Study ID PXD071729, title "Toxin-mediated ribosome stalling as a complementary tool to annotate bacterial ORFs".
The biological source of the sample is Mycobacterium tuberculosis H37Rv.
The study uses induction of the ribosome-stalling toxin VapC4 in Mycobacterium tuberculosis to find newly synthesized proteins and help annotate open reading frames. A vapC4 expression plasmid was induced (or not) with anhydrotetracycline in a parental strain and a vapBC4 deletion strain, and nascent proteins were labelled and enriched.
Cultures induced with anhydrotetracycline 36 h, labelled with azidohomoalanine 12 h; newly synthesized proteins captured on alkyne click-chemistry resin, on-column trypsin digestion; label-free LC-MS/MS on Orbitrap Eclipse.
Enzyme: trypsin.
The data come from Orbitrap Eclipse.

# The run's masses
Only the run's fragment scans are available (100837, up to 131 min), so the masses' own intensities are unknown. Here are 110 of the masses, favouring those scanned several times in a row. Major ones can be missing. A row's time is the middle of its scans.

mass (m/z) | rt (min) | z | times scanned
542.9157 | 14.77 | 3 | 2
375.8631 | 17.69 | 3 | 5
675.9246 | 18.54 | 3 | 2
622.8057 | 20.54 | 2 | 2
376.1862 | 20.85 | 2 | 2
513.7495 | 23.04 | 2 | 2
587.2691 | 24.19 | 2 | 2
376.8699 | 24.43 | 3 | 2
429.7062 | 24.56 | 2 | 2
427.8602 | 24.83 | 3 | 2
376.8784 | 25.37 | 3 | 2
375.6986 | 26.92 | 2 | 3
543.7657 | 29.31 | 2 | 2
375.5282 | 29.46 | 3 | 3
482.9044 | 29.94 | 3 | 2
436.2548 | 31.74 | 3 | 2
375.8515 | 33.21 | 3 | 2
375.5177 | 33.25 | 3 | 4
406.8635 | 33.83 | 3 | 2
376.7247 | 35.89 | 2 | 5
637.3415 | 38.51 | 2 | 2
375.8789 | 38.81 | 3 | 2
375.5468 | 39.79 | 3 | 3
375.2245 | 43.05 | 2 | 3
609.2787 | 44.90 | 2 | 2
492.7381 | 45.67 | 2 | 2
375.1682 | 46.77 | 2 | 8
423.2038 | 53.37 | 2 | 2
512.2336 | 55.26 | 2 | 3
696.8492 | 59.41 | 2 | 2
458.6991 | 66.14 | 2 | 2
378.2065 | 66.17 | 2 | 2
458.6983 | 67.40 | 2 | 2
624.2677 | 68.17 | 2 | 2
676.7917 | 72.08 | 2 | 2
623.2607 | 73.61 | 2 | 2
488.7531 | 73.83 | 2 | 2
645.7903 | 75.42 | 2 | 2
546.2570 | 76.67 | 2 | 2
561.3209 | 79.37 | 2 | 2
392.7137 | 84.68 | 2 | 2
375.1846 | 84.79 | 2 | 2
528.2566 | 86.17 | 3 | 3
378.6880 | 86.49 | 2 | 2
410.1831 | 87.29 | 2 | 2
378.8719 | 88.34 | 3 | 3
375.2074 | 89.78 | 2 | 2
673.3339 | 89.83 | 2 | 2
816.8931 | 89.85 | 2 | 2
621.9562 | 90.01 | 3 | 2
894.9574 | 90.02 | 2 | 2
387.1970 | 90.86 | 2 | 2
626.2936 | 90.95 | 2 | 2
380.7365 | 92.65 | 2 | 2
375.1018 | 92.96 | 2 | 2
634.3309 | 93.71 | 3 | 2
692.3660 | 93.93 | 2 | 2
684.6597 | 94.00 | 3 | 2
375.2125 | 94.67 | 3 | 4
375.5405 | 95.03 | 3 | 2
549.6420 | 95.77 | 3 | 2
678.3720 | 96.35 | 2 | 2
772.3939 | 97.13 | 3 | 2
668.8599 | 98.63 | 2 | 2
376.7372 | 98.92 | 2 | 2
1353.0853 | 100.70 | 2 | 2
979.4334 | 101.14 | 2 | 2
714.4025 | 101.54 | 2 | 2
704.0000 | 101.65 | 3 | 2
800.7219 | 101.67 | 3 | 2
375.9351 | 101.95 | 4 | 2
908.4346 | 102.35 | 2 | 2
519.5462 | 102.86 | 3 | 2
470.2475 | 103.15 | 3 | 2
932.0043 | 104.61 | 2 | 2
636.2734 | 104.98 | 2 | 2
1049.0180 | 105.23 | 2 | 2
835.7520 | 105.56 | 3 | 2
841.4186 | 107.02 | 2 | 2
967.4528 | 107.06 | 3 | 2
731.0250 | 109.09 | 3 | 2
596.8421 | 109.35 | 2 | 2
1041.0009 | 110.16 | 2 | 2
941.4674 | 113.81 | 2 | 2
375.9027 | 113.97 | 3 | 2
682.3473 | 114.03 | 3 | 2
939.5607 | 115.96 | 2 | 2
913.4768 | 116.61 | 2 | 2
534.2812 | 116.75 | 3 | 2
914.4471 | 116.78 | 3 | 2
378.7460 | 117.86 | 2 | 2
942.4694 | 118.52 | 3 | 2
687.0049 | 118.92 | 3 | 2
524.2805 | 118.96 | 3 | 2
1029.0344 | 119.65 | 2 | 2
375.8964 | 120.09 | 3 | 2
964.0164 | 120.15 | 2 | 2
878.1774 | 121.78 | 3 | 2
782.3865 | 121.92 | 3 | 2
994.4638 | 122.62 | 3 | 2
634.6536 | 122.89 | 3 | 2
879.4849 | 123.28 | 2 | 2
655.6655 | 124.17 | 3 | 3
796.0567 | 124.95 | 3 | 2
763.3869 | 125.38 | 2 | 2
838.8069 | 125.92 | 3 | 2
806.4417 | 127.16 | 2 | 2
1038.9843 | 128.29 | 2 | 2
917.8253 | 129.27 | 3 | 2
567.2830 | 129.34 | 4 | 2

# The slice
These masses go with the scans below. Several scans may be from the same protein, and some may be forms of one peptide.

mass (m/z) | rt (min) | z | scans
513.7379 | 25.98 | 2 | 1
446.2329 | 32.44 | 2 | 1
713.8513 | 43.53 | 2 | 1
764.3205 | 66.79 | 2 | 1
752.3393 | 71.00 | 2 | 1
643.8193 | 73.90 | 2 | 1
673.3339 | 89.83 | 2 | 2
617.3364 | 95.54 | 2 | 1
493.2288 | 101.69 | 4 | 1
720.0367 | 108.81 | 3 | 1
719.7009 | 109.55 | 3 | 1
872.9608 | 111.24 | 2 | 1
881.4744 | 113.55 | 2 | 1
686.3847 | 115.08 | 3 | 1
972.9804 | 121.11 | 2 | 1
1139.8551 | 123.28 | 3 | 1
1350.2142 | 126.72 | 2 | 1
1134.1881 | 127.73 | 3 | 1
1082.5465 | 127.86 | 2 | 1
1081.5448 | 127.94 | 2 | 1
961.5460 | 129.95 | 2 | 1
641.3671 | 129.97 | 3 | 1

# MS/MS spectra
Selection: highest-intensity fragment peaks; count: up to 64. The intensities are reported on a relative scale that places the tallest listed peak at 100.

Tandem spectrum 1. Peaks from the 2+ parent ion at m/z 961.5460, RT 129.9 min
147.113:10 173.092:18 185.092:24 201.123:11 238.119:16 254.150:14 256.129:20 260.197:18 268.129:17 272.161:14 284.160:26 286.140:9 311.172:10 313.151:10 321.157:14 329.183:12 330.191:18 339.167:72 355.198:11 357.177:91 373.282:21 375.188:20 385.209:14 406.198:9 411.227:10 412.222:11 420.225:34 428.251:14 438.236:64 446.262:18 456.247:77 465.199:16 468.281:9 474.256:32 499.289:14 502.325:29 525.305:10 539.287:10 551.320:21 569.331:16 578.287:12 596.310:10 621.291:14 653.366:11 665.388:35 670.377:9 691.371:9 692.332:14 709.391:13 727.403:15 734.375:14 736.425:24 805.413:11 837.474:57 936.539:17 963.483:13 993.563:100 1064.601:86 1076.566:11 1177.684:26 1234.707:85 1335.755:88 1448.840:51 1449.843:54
Assignment: ATTTVITGLAGVTAYEILK, confident, 99%
From: Conserved protein (Rv3269, P96874)
Assignments: 147.113 y1, 173.092 b2, 201.123 TV internal, 254.150 ITG-H2O internal, 256.129 b3-H2O, 260.197 y2, 272.161 ITG internal, 329.183 AGVT internal, 357.177 b4-H2O, 373.282 y3, 375.188 b4, 406.198 YEI internal, 446.262 a5, 456.247 b5-H2O, 465.199 TAYE internal, 474.256 b5, 502.325 y4, 569.331 b6-H2O, 665.388 y5, 670.377 b7-H2O, 727.403 b8-H2O, 736.425 y6, 837.474 y7, 936.539 y8, 993.563 y9, 1064.601 y10, 1177.684 y11, 1234.707 y12, 1335.755 y13, 1448.840 y14, 1449.843 y14 isotope

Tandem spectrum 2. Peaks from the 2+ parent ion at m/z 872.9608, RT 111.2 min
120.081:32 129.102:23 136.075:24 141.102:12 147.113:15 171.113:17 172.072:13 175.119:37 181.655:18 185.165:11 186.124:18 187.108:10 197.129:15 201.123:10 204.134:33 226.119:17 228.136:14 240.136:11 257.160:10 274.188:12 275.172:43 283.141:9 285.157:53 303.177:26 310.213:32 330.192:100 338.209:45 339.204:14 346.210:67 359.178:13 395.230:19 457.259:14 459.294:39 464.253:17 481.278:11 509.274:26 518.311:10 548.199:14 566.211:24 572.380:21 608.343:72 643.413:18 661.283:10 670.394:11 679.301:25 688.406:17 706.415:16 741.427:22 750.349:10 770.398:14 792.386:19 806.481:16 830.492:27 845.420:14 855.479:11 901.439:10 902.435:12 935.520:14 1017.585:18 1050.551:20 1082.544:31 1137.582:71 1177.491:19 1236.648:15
Assignment: [-17.0265]-QLIGNVSDEYALLAAGK, confident, 99%
From: Flavin-dependent monooxygenase, oxygenase subunit HsaA (hsaA, P9WJA1)
Assignments: 129.102 y1-H2O, 136.075 imm(Y), 147.113 y1, 171.113 IG internal, 172.072 GN internal, 186.124 y2-H2O, 187.108 y2-NH3, 197.129 a2, 204.134 y2, 257.160 y3-H2O, 275.172 y3, 285.157 IGN internal, 310.213 a3, 338.209 b3, 346.210 y4, 395.230 b4, 459.294 y5, 481.278 a5, 509.274 b5, 572.380 y6, 608.343 b6, 643.413 y7, 792.386 b8-H2O, 806.481 y8, 935.520 y9, 1050.551 y10, 1137.582 y11, 1236.648 y12

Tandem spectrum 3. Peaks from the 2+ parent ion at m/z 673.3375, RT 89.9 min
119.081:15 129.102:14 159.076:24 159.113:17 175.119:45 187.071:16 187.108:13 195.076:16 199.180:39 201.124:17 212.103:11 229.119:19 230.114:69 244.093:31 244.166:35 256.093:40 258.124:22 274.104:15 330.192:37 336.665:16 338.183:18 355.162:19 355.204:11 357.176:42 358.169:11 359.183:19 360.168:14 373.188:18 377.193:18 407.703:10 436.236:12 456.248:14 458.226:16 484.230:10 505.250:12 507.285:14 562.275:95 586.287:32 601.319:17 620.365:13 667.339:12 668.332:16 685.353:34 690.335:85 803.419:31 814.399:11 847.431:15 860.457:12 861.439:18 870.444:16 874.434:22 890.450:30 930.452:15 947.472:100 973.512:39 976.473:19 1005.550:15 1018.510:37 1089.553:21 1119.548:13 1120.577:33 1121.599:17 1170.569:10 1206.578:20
Assignment: DASVVC[+57.0215]IVEEPK, confident, 99%
From: Recombination protein RecR (recR, P9WHI3)
Assignments: 129.102 y1-H2O, 159.076 a2, 187.071 b2, 244.166 y2, 256.093 b3-H2O, 274.104 b3, 355.162 b4-H2O, 601.319 y5, 874.434 y7, 973.512 y8

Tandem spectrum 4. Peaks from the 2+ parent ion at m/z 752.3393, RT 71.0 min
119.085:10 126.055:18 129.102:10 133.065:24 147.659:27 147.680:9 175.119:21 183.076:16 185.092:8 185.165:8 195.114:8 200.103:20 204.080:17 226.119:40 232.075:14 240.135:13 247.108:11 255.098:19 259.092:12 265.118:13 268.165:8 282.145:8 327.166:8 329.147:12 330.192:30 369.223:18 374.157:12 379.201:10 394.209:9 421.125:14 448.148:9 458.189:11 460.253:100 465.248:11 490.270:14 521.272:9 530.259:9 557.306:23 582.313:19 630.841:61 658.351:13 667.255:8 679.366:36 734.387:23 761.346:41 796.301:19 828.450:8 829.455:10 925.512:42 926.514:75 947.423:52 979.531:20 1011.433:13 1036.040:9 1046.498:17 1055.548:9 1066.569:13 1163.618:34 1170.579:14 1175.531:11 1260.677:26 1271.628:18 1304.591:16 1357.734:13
Assignment: AQEEVWGEDPSTR, confident, 99%
From: Flavin-dependent monooxygenase, oxygenase subunit HsaA (hsaA, P9WJA1)
Assignments: 175.119 y1, 183.076 b2-NH3, 200.103 b2, 329.147 b3, 458.189 b4, 460.253 y4, 761.346 y7, 947.423 y8, 1046.498 y9, 1175.531 y10, 1304.591 y11

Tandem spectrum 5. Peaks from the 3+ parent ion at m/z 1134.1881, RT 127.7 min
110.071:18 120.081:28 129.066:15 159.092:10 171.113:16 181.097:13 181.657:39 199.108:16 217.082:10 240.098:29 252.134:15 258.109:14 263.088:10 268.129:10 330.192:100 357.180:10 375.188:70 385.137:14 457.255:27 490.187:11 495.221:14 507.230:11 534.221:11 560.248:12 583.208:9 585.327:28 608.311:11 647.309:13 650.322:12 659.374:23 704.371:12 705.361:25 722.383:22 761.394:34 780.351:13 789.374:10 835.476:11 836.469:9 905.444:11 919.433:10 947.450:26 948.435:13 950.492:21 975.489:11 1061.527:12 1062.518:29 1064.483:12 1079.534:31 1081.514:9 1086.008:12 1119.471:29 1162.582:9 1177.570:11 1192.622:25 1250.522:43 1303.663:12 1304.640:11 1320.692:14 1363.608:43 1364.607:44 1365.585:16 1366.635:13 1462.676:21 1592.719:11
Assignment: ADFEALYHGDMLVEGDTSEQLEDLHPLPTAS, confident, 99%
From: Uncharacterized protein (A4S10_01220, A0A0E8NL02)
Assignments: 110.071 imm(H), 120.081 imm(F), 357.180 y4-H2O, 375.188 y4, 495.221 EDLH internal, 534.221 b5, 560.248 b10++, 585.327 y6, 647.309 b6, 704.371 y7-H2O, 722.383 y7, 835.476 y8, 905.444 y17++, 950.492 y9, 1061.527 y10-H2O, 1079.534 y10, 1119.471 b10, 1192.622 y11, 1250.522 b11, 1303.663 y12-NH3, 1320.692 y12, 1363.608 b12, 1364.607 b12 isotope, 1462.676 b13

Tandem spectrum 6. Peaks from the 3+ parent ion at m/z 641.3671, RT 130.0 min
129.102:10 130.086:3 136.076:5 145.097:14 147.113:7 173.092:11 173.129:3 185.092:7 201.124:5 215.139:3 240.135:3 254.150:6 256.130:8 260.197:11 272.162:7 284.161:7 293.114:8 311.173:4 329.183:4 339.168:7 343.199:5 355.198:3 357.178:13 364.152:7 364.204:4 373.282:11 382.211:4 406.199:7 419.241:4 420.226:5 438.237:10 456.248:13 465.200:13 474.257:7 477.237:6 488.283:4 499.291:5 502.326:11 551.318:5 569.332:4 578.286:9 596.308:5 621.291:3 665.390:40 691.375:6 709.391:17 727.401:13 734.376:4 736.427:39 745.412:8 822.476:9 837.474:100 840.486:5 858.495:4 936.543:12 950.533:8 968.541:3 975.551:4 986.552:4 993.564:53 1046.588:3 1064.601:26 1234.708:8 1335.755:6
The same neutral mass as scan 1, at another charge and at about the same time. Shared peaks include that scan's y5, y6, y7, y8, y9, y10, y12 and y13.
Assignment: ATTTVITGLAGVTAYEILK, confident, 99%
From: Conserved protein (Rv3269, P96874)
Assignments: 129.102 y1-H2O, 130.086 y1-NH3, 136.076 imm(Y), 145.097 a2, 147.113 y1, 173.092 b2, 173.129 TV-CO internal, 201.124 TV internal, 215.139 IT internal, 254.150 ITG-H2O internal, 256.130 b3-H2O, 260.197 y2, 272.162 ITG internal, 293.114 YE internal, 329.183 AGVT internal, 343.199 TGLA internal, 357.178 b4-H2O, 364.152 AYE internal, 373.282 y3, 406.199 YEI internal, 419.241 y7++, 456.248 b5-H2O, 465.200 TAYE internal, 474.257 b5, 477.237 AYEI internal, 488.283 y9-H2O++, 502.326 y4, 569.332 b6-H2O, 665.390 y5, 727.401 b8-H2O, 736.427 y6, 745.412 b8, 837.474 y7, 840.486 b9-H2O, 858.495 b9, 936.543 y8, 968.541 b11-H2O, 975.551 y9-H2O, 986.552 b11, 993.564 y9, 1046.588 y10-H2O, 1064.601 y10, 1234.708 y12, 1335.755 y13

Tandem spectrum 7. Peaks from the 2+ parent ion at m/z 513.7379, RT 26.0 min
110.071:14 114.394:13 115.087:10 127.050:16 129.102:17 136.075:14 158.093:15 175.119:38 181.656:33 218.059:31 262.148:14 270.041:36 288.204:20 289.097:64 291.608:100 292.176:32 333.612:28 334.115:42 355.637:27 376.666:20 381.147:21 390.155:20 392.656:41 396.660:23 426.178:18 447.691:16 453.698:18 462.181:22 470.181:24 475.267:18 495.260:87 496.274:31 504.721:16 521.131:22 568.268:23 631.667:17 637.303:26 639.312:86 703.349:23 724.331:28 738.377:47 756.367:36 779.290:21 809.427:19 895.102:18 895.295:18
Assignment: C[+57.0215]GAVAYNGSK, fairly confident, 90%
From: Uncharacterized protein Rv1813c (Rv1813c, P9WLS1)
Assignments: 129.102 y1-H2O, 136.075 imm(Y), 218.059 b2, 289.097 b3, 568.268 y5, 639.312 y6, 738.377 y7, 809.427 y8

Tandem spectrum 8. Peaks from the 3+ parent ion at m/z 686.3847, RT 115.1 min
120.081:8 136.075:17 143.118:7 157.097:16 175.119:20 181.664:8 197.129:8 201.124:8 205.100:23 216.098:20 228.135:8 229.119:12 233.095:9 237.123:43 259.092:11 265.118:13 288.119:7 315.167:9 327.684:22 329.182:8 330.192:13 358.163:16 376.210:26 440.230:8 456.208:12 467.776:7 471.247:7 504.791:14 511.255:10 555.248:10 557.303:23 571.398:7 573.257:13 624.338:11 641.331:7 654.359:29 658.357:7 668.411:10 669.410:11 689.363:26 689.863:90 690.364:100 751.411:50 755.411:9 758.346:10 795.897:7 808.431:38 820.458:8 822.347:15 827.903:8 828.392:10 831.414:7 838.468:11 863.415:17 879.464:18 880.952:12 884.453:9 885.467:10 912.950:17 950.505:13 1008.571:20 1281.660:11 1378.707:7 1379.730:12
Assignment: LPDNALITLGVAAGPPPTPSR, confident, 98%
From: Conserved protein (atsH, P72062)
Assignments: 175.119 y1, 228.135 GVA internal, 327.684 y6++, 376.210 y7++, 440.230 y9++, 511.255 b5, 557.303 y5, 624.338 b6, 654.359 y6, 751.411 y7, 808.431 y8, 820.458 b8-H2O, 838.468 b8, 879.464 y9, 950.505 y10, 1008.571 b10

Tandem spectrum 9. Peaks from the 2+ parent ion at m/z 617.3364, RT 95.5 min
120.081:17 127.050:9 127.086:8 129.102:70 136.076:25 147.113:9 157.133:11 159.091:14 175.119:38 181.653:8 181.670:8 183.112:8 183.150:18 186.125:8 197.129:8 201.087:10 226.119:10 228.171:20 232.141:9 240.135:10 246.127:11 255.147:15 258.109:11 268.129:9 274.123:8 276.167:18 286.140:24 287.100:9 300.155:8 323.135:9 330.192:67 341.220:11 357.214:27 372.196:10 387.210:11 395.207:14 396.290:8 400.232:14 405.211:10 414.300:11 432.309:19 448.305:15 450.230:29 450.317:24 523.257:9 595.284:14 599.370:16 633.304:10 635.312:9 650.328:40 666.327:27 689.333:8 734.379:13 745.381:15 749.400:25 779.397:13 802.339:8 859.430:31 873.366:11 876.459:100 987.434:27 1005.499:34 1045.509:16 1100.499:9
Assignment: VKEPIAAEYGR at M+1, fairly confident, 90%
From: Alanine dehydrogenase (ald, P9WQB1)
Assignments: 136.076 imm(Y), 175.119 y1, 228.171 b2, 232.141 y2, 357.214 b3, 395.207 y3, 595.284 y5, 666.327 y6, 859.430 y8-NH3, 876.459 y8, 1005.499 y9
Likely also present: GDNVAEGYWNKPDETR [z=3] - 276.167 y2, 287.100 b3, 405.211 y3, 745.381 y6, 1045.509 y8

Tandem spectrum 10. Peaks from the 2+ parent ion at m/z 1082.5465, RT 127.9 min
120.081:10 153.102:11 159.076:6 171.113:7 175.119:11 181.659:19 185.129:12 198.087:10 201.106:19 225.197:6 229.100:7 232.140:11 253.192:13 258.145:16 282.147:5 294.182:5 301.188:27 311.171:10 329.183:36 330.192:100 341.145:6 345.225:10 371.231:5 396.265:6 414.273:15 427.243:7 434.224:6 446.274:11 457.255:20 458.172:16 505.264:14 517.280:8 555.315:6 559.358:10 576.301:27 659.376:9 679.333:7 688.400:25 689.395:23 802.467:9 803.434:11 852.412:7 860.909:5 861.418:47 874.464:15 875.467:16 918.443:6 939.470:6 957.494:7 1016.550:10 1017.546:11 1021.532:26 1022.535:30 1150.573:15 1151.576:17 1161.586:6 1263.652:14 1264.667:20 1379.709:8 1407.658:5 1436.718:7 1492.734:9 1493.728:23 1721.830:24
Assignment: IASGLPMGGDLEFADELTLGR at M+2, confident, 99%
From: Recombination protein RecR (recR, P9WHI3)
Assignments: 120.081 imm(F), 175.119 y1, 185.129 b2, 232.140 y2, 258.145 SGL internal, 301.188 a4, 311.171 b4-H2O, 329.183 b4, 345.225 y3, 446.274 y4, 458.172 PMGGD internal, 559.358 y5, 688.400 y6, 803.434 y7, 852.412 y16-NH3++, 860.909 y16++, 861.418 y16++ isotope, 874.464 y8, 875.467 y8 isotope, 1021.532 y9, 1022.535 y9 isotope, 1150.573 y10, 1151.576 y10 isotope, 1263.652 y11, 1492.734 y14, 1493.728 y14 isotope

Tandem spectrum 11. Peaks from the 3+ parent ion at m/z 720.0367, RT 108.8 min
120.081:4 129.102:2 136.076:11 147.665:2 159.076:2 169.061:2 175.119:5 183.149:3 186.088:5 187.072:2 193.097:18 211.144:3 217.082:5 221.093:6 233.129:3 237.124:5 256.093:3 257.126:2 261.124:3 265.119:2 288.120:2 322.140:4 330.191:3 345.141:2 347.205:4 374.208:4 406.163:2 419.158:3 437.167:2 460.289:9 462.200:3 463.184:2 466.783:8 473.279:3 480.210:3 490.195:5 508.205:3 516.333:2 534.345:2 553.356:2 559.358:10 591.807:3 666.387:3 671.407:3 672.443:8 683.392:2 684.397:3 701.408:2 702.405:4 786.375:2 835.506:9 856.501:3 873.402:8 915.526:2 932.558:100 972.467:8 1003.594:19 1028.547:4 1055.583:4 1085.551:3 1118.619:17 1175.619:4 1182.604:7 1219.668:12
Assignment: DASVVC[+57.0215]IVEEPKDIQAVER at M+1, tentative, 40%
From: Recombination protein RecR (recR, P9WHI3), if the peptide is right
Assignments: 159.076 a2, 169.061 b2-H2O, 175.119 y1, 187.072 b2, 256.093 b3-H2O, 1055.583 y9

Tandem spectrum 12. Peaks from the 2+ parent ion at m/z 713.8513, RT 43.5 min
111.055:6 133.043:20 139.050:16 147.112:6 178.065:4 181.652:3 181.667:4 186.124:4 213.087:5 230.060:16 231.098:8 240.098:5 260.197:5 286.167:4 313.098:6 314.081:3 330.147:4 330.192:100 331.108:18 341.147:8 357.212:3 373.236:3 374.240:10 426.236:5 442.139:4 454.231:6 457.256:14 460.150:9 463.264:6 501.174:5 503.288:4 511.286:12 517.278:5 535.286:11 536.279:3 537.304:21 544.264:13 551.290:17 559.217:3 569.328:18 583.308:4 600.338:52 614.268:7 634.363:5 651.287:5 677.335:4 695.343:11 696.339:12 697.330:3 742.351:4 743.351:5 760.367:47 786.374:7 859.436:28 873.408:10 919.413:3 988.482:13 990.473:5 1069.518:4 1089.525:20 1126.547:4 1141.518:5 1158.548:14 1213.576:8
Assignment: NVSGPVSGPNEDVR, fairly confident, 90%
From: Cobalamin biosynthesis protein CobIJ (cobIJ, P9WGB3)
Assignments: 186.124 a2, 341.147 b4-NH3, 536.279 b6-H2O, 786.374 y7, 873.408 y8, 1069.518 y10, 1126.547 y11, 1213.576 y12

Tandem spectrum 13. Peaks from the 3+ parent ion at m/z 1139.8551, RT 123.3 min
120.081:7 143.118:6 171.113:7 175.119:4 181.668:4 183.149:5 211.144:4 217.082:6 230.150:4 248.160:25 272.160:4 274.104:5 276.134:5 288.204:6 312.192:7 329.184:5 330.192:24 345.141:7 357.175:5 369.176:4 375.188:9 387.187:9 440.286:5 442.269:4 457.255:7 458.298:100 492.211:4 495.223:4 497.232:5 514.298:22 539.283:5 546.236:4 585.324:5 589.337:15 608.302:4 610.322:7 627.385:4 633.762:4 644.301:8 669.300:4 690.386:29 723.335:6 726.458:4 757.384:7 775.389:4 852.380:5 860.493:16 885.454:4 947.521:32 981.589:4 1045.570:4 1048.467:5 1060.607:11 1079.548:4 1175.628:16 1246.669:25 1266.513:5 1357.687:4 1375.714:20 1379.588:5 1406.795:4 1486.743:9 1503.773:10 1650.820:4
Assignment: ADFEALYHGDM[+15.9949]LVEGDTSEQLEDLHPLPTAS at M+1, tentative, 60%
From: Uncharacterized protein (A4S10_01220, A0A0E8NL02), if the peptide is right
Assignments: 120.081 imm(F), 357.175 y4-H2O, 375.188 y4, 585.324 y6, 633.762 b11++, 1079.548 y10, 1266.513 b11, 1379.588 b12

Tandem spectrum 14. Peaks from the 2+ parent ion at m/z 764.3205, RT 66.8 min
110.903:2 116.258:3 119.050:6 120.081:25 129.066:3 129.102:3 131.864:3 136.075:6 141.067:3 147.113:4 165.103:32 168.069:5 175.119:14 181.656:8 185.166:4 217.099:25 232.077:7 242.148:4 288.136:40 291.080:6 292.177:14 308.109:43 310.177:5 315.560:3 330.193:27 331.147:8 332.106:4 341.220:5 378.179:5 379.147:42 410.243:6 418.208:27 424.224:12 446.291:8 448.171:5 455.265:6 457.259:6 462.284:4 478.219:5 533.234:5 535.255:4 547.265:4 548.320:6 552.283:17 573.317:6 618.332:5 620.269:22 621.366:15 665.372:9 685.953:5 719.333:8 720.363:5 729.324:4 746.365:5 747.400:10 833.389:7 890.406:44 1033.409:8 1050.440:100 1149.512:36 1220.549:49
Assignment: FC[+57.0215]AVC[+57.0215]GNVSDNER, confident, 99%
From: Recombination protein RecR (recR, P9WHI3)
Assignments: 120.081 imm(F), 175.119 y1, 232.077 C[+57.0215]A internal, 308.109 b2, 331.147 C[+57.0215]AV internal, 332.106 C[+57.0215]GN internal, 379.147 b3, 418.208 y3, 478.219 b4, 533.234 y4, 620.269 y5, 719.333 y6, 833.389 y7, 890.406 y8, 1033.409 y9-NH3, 1050.440 y9, 1149.512 y10, 1220.549 y11

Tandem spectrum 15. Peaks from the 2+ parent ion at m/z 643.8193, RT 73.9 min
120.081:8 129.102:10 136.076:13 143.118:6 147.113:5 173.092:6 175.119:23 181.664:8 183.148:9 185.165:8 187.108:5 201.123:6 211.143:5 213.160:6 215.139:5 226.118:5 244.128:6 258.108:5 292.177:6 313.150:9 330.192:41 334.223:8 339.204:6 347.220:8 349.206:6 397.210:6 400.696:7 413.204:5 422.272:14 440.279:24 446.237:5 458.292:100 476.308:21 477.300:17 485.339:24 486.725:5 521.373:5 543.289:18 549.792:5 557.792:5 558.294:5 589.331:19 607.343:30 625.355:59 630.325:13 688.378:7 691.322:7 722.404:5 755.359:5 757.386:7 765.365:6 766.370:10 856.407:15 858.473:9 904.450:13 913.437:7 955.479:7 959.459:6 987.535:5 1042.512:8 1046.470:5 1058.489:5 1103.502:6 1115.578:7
Assignment: SGVSVTFSGDTTK at M+1, fairly confident, 90%
From: Conserved protein (atsH, P72062)
Assignments: 120.081 imm(F), 129.102 y1-H2O, 147.113 y1, 226.118 b3-H2O, 244.128 b3, 313.150 b4-H2O, 349.206 y3, 755.359 y7, 765.365 b8, 766.370 b8 isotope, 856.407 y8, 955.479 y9, 1042.512 y10

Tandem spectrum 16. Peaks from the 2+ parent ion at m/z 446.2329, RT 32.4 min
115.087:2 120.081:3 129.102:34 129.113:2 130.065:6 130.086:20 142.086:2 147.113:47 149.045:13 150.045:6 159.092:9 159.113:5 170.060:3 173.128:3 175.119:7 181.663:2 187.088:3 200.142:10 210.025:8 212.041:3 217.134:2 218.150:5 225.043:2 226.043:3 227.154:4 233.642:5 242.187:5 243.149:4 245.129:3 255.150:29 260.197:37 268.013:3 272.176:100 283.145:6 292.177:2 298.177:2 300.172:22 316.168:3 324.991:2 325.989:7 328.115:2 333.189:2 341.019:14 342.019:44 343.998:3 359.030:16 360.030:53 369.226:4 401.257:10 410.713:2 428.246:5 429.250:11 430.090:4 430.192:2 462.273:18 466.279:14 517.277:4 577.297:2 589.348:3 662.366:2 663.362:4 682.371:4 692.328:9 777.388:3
Assignment: AKDDPFAK, confident, 99%
From: Flavin-dependent monooxygenase, oxygenase subunit HsaA (hsaA, P9WJA1)
Assignments: 120.081 imm(F), 129.102 y1-H2O, 130.086 y1-NH3, 147.113 y1, 200.142 b2, 218.150 y2, 410.713 y7++, 430.192 b4, 462.273 y4, 577.297 y5, 692.328 y6

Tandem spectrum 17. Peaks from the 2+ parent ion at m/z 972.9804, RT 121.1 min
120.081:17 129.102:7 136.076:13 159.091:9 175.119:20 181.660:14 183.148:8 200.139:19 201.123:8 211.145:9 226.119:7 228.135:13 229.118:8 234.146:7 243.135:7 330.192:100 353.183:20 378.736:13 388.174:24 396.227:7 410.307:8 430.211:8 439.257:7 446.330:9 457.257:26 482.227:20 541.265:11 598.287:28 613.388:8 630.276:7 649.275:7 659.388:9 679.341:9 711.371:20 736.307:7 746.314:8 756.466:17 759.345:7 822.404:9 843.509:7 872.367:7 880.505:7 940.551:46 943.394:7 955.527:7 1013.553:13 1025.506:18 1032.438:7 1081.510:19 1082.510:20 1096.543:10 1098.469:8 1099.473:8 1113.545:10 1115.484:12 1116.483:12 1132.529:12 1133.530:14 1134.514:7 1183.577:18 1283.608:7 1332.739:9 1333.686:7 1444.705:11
Assignment: GSAATLGGFSAWQLGGSYSK, fairly confident, 90%
From: Lipoprotein LpqN (lpqN, O53780)
Assignments: 120.081 imm(F), 129.102 y1-H2O, 136.076 imm(Y), 159.091 imm(W), 228.135 LGG internal, 234.146 y2, 541.265 y5, 598.287 y6, 711.371 y7, 822.404 y8-NH3, 1025.506 y9, 1096.543 y10, 1183.577 y11, 1444.705 y14

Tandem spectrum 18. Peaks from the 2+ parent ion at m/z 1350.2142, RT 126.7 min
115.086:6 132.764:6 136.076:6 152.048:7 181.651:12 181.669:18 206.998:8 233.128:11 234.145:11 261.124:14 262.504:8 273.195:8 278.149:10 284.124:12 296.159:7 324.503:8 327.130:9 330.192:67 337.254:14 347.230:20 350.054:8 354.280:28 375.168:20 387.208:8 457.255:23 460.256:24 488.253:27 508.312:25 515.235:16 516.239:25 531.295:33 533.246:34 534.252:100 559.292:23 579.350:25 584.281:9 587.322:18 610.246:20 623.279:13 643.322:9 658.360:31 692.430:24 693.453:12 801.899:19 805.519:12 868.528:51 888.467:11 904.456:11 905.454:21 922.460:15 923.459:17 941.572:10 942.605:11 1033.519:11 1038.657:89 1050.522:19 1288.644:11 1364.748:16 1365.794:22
Assignment: APYGGIVYTQPADPNDPPTIVAILSK at M+2, fairly confident, 90%
From: Lipoprotein LpqN (lpqN, O53780)
Assignments: 136.076 imm(Y), 234.145 y2, 278.149 PPT-H2O internal, 284.124 PAD internal, 296.159 PPT internal, 327.130 DPN internal, 347.230 y3, 375.168 PYGG internal, 488.253 PYGGI internal, 508.312 PPTIV internal, 531.295 a6, 559.292 b6, 579.350 PPTIVA internal, 587.322 PYGGIV internal, 610.246 PADPND internal, 658.360 b7, 888.467 y17++, 904.456 b9-H2O, 905.454 b9-H2O isotope, 922.460 b9, 923.459 b9 isotope, 1033.519 b10-NH3, 1038.657 y10, 1050.522 b10

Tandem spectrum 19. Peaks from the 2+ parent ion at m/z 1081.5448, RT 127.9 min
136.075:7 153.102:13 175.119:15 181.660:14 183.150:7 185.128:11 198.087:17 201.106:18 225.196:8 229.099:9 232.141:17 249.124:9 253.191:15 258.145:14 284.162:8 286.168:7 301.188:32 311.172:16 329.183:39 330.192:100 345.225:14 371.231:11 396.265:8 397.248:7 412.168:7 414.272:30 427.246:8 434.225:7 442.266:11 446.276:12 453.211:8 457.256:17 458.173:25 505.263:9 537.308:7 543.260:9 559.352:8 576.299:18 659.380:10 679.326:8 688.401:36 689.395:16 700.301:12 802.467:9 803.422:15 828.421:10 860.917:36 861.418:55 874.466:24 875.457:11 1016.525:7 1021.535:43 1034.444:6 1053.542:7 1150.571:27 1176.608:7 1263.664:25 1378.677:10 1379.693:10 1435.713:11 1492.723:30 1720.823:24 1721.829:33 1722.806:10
Assignment: IASGLPMGGDLEFADELTLGR, confident, 99%
From: Recombination protein RecR (recR, P9WHI3)
Assignments: 175.119 y1, 185.128 b2, 232.141 y2, 258.145 SGL internal, 301.188 a4, 311.172 b4-H2O, 329.183 b4, 345.225 y3, 414.272 a5, 442.266 b5, 446.276 y4, 458.173 PMGGD internal, 559.352 y5, 688.401 y6, 803.422 y7, 860.917 y16++, 861.418 y16++ isotope, 874.466 y8, 1021.535 y9, 1150.571 y10, 1263.664 y11, 1378.677 y12, 1435.713 y13, 1492.723 y14, 1720.823 y16, 1721.829 y16 isotope
Likely also present: TPTIAAVAGYALGGGC[+57.0215]ELAM[+15.9949]M[+15.9949]C[+57.0215]DVLIAADTAK [z=3] - 434.225 y4, 505.263 y5, 576.299 y6, 802.467 y8

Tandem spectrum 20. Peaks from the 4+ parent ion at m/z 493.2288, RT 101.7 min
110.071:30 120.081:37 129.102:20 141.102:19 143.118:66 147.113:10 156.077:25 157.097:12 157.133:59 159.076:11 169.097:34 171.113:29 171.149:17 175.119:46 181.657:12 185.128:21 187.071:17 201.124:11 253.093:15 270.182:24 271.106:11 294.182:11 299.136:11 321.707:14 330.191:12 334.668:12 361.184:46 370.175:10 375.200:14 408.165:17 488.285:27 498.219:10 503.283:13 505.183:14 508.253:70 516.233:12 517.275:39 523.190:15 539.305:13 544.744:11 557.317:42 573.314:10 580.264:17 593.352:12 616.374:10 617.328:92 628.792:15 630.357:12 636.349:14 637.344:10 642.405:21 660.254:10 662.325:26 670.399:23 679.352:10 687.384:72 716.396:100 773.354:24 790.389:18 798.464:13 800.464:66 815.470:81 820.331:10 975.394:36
Assignment: IGEESPTPAISDLHDHDH, confident, 99%
From: Conserved protein (Rv3269, P96874)
Assignments: 110.071 imm(H), 143.118 a2, 156.077 y1, 171.113 b2, 253.093 y2-H2O, 271.106 y2, 408.165 y3, 498.219 b5-H2O, 505.183 y4-H2O, 516.233 b5, 523.190 y4, 544.744 y9++, 580.264 y10++, 628.792 y11++, 660.254 y5, 975.394 y8
Likely also present: AILGIGVGER [z=2] - 175.119 y1, 185.128 b2, 361.184 y3, 517.275 y5, 630.357 y6, 687.384 y7, 800.464 y8

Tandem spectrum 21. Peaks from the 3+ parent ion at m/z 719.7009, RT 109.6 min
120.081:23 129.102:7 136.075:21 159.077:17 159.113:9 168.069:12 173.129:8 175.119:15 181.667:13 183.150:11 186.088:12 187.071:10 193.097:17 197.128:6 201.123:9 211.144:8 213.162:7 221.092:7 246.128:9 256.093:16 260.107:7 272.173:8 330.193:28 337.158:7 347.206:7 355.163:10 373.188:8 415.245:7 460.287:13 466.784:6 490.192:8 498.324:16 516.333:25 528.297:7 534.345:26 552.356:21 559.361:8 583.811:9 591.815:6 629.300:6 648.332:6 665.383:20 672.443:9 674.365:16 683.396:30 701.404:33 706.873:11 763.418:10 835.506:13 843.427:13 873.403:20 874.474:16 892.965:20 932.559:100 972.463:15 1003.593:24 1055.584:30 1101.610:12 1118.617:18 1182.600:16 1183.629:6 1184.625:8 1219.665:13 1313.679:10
Assignment: DASVVC[+57.0215]IVEEPKDIQAVER, confident, 99%
From: Recombination protein RecR (recR, P9WHI3)
Assignments: 159.077 a2, 175.119 y1, 187.071 b2, 256.093 b3-H2O, 355.163 b4-H2O, 373.188 VC[+57.0215]I internal, 528.297 y9++, 583.811 y10-H2O++, 648.332 y11-H2O++, 706.873 y12++, 763.418 y13++, 843.427 y14++, 892.965 y15++, 1055.584 y9, 1184.625 y10, 1313.679 y11
Likely also present: GYTDAPYLVLATR [z=2] - 221.092 b2, 347.206 y3, 460.287 y4, 672.443 y6, 835.506 y7, 932.559 y8, 1003.593 y9, 1118.617 y10, 1219.665 y11

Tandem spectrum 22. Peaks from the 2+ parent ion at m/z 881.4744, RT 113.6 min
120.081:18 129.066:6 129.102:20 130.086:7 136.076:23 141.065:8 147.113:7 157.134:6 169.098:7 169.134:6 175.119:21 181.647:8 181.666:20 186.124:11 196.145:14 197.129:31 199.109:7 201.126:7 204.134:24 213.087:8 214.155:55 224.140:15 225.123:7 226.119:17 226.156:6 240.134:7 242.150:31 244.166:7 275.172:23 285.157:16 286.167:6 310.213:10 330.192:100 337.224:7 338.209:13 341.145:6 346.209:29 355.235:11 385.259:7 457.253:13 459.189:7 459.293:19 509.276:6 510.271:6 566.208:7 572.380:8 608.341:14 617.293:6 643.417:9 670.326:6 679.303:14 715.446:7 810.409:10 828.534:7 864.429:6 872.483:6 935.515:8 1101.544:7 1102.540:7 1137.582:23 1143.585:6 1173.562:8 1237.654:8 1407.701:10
Relative to scan 2, the neutral mass is about 17.03 Da heavier. Shared peaks include that scan's y2, y3, y4, y5, y6, y7, y9 and y11. Shifted by that mass: scan 2's b3 to 355.235.
Assignment: QLIGNVSDEYALLAAGK, confident, 99%
From: Flavin-dependent monooxygenase, oxygenase subunit HsaA (hsaA, P9WJA1)
Assignments: 129.066 AG internal, 129.102 y1-H2O, 130.086 y1-NH3, 136.076 imm(Y), 147.113 y1, 186.124 y2-H2O, 204.134 y2, 214.155 a2, 224.140 b2-H2O, 225.123 b2-NH3, 242.150 b2, 275.172 y3, 285.157 IGN internal, 337.224 b3-H2O, 338.209 b3-NH3, 346.209 y4, 355.235 b3, 459.293 y5, 509.276 b5-NH3, 572.380 y6, 608.341 b6-NH3, 643.417 y7, 810.409 b8-NH3, 935.515 y9, 1137.582 y11, 1407.701 y14

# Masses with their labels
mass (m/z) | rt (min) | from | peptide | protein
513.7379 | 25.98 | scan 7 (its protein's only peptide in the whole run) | C[+57.0215]GAVAYNGSK | Rv1813c (rests on one peptide)
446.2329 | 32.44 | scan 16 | AKDDPFAK | hsaA
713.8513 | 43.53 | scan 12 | NVSGPVSGPNEDVR | cobIJ
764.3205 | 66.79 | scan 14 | FC[+57.0215]AVC[+57.0215]GNVSDNER | recR
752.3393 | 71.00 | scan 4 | AQEEVWGEDPSTR | hsaA
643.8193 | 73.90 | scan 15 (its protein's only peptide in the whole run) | SGVSVTFSGDTTK at M+1 | atsH (rests on one peptide)
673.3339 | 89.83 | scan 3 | DASVVC[+57.0215]IVEEPK | recR
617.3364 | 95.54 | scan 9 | VKEPIAAEYGR at M+1 | ald
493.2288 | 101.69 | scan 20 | IGEESPTPAISDLHDHDH | Conserved protein (P96874)
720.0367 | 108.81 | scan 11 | DASVVC[+57.0215]IVEEPKDIQAVER at M+1 (only a guess) | recR, if the peptide is right
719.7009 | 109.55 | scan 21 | DASVVC[+57.0215]IVEEPKDIQAVER | recR
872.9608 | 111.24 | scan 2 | [-17.0265]-QLIGNVSDEYALLAAGK | hsaA
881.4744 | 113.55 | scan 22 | QLIGNVSDEYALLAAGK | hsaA
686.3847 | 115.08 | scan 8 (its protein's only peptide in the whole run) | LPDNALITLGVAAGPPPTPSR | atsH (rests on one peptide)
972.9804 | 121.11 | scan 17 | GSAATLGGFSAWQLGGSYSK | lpqN
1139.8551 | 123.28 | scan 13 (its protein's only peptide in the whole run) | ADFEALYHGDM[+15.9949]LVEGDTSEQLEDLHPLPTAS at M+1 (uncertain) | Uncharacterized protein (A0A0E8NL02), if the peptide is right (rests on one peptide)
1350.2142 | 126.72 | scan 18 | APYGGIVYTQPADPNDPPTIVAILSK at M+2 | lpqN
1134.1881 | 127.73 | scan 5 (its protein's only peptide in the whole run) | ADFEALYHGDMLVEGDTSEQLEDLHPLPTAS | Uncharacterized protein (A0A0E8NL02) (rests on one peptide)
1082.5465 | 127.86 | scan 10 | IASGLPMGGDLEFADELTLGR at M+2 | recR
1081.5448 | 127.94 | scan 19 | IASGLPMGGDLEFADELTLGR | recR
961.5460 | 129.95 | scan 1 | ATTTVITGLAGVTAYEILK | Conserved protein (P96874)
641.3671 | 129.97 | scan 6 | ATTTVITGLAGVTAYEILK | Conserved protein (P96874)

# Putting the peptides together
- Scans 1, 6 and 20: 2 peptides of Conserved protein (Rv3269, P96874). These scans cover residues 10-28 and 76-93 of its 93 residues.
- Scans 2, 4, 16 and 22: 3 peptides of Flavin-dependent monooxygenase, oxygenase subunit HsaA (hsaA, P9WJA1). These scans cover residues 103-115, 273-280 and 296-312 of its 394 residues.
- Scans 3, 10, 14, 19 and 21: 4 peptides of Recombination protein RecR (recR, P9WHI3). These scans cover residues 55-67, 77-95 and 174-194 of its 203 residues. Scan 11 may belong here too.
- Scans 8 and 15: 2 peptides of Conserved protein (atsH, P72062). These scans cover residues 57-77 and 267-279 of its 375 residues.
- Scans 17 and 18: 2 peptides of Lipoprotein LpqN (lpqN, O53780). These scans cover residues 102-127 and 157-176 of its 228 residues.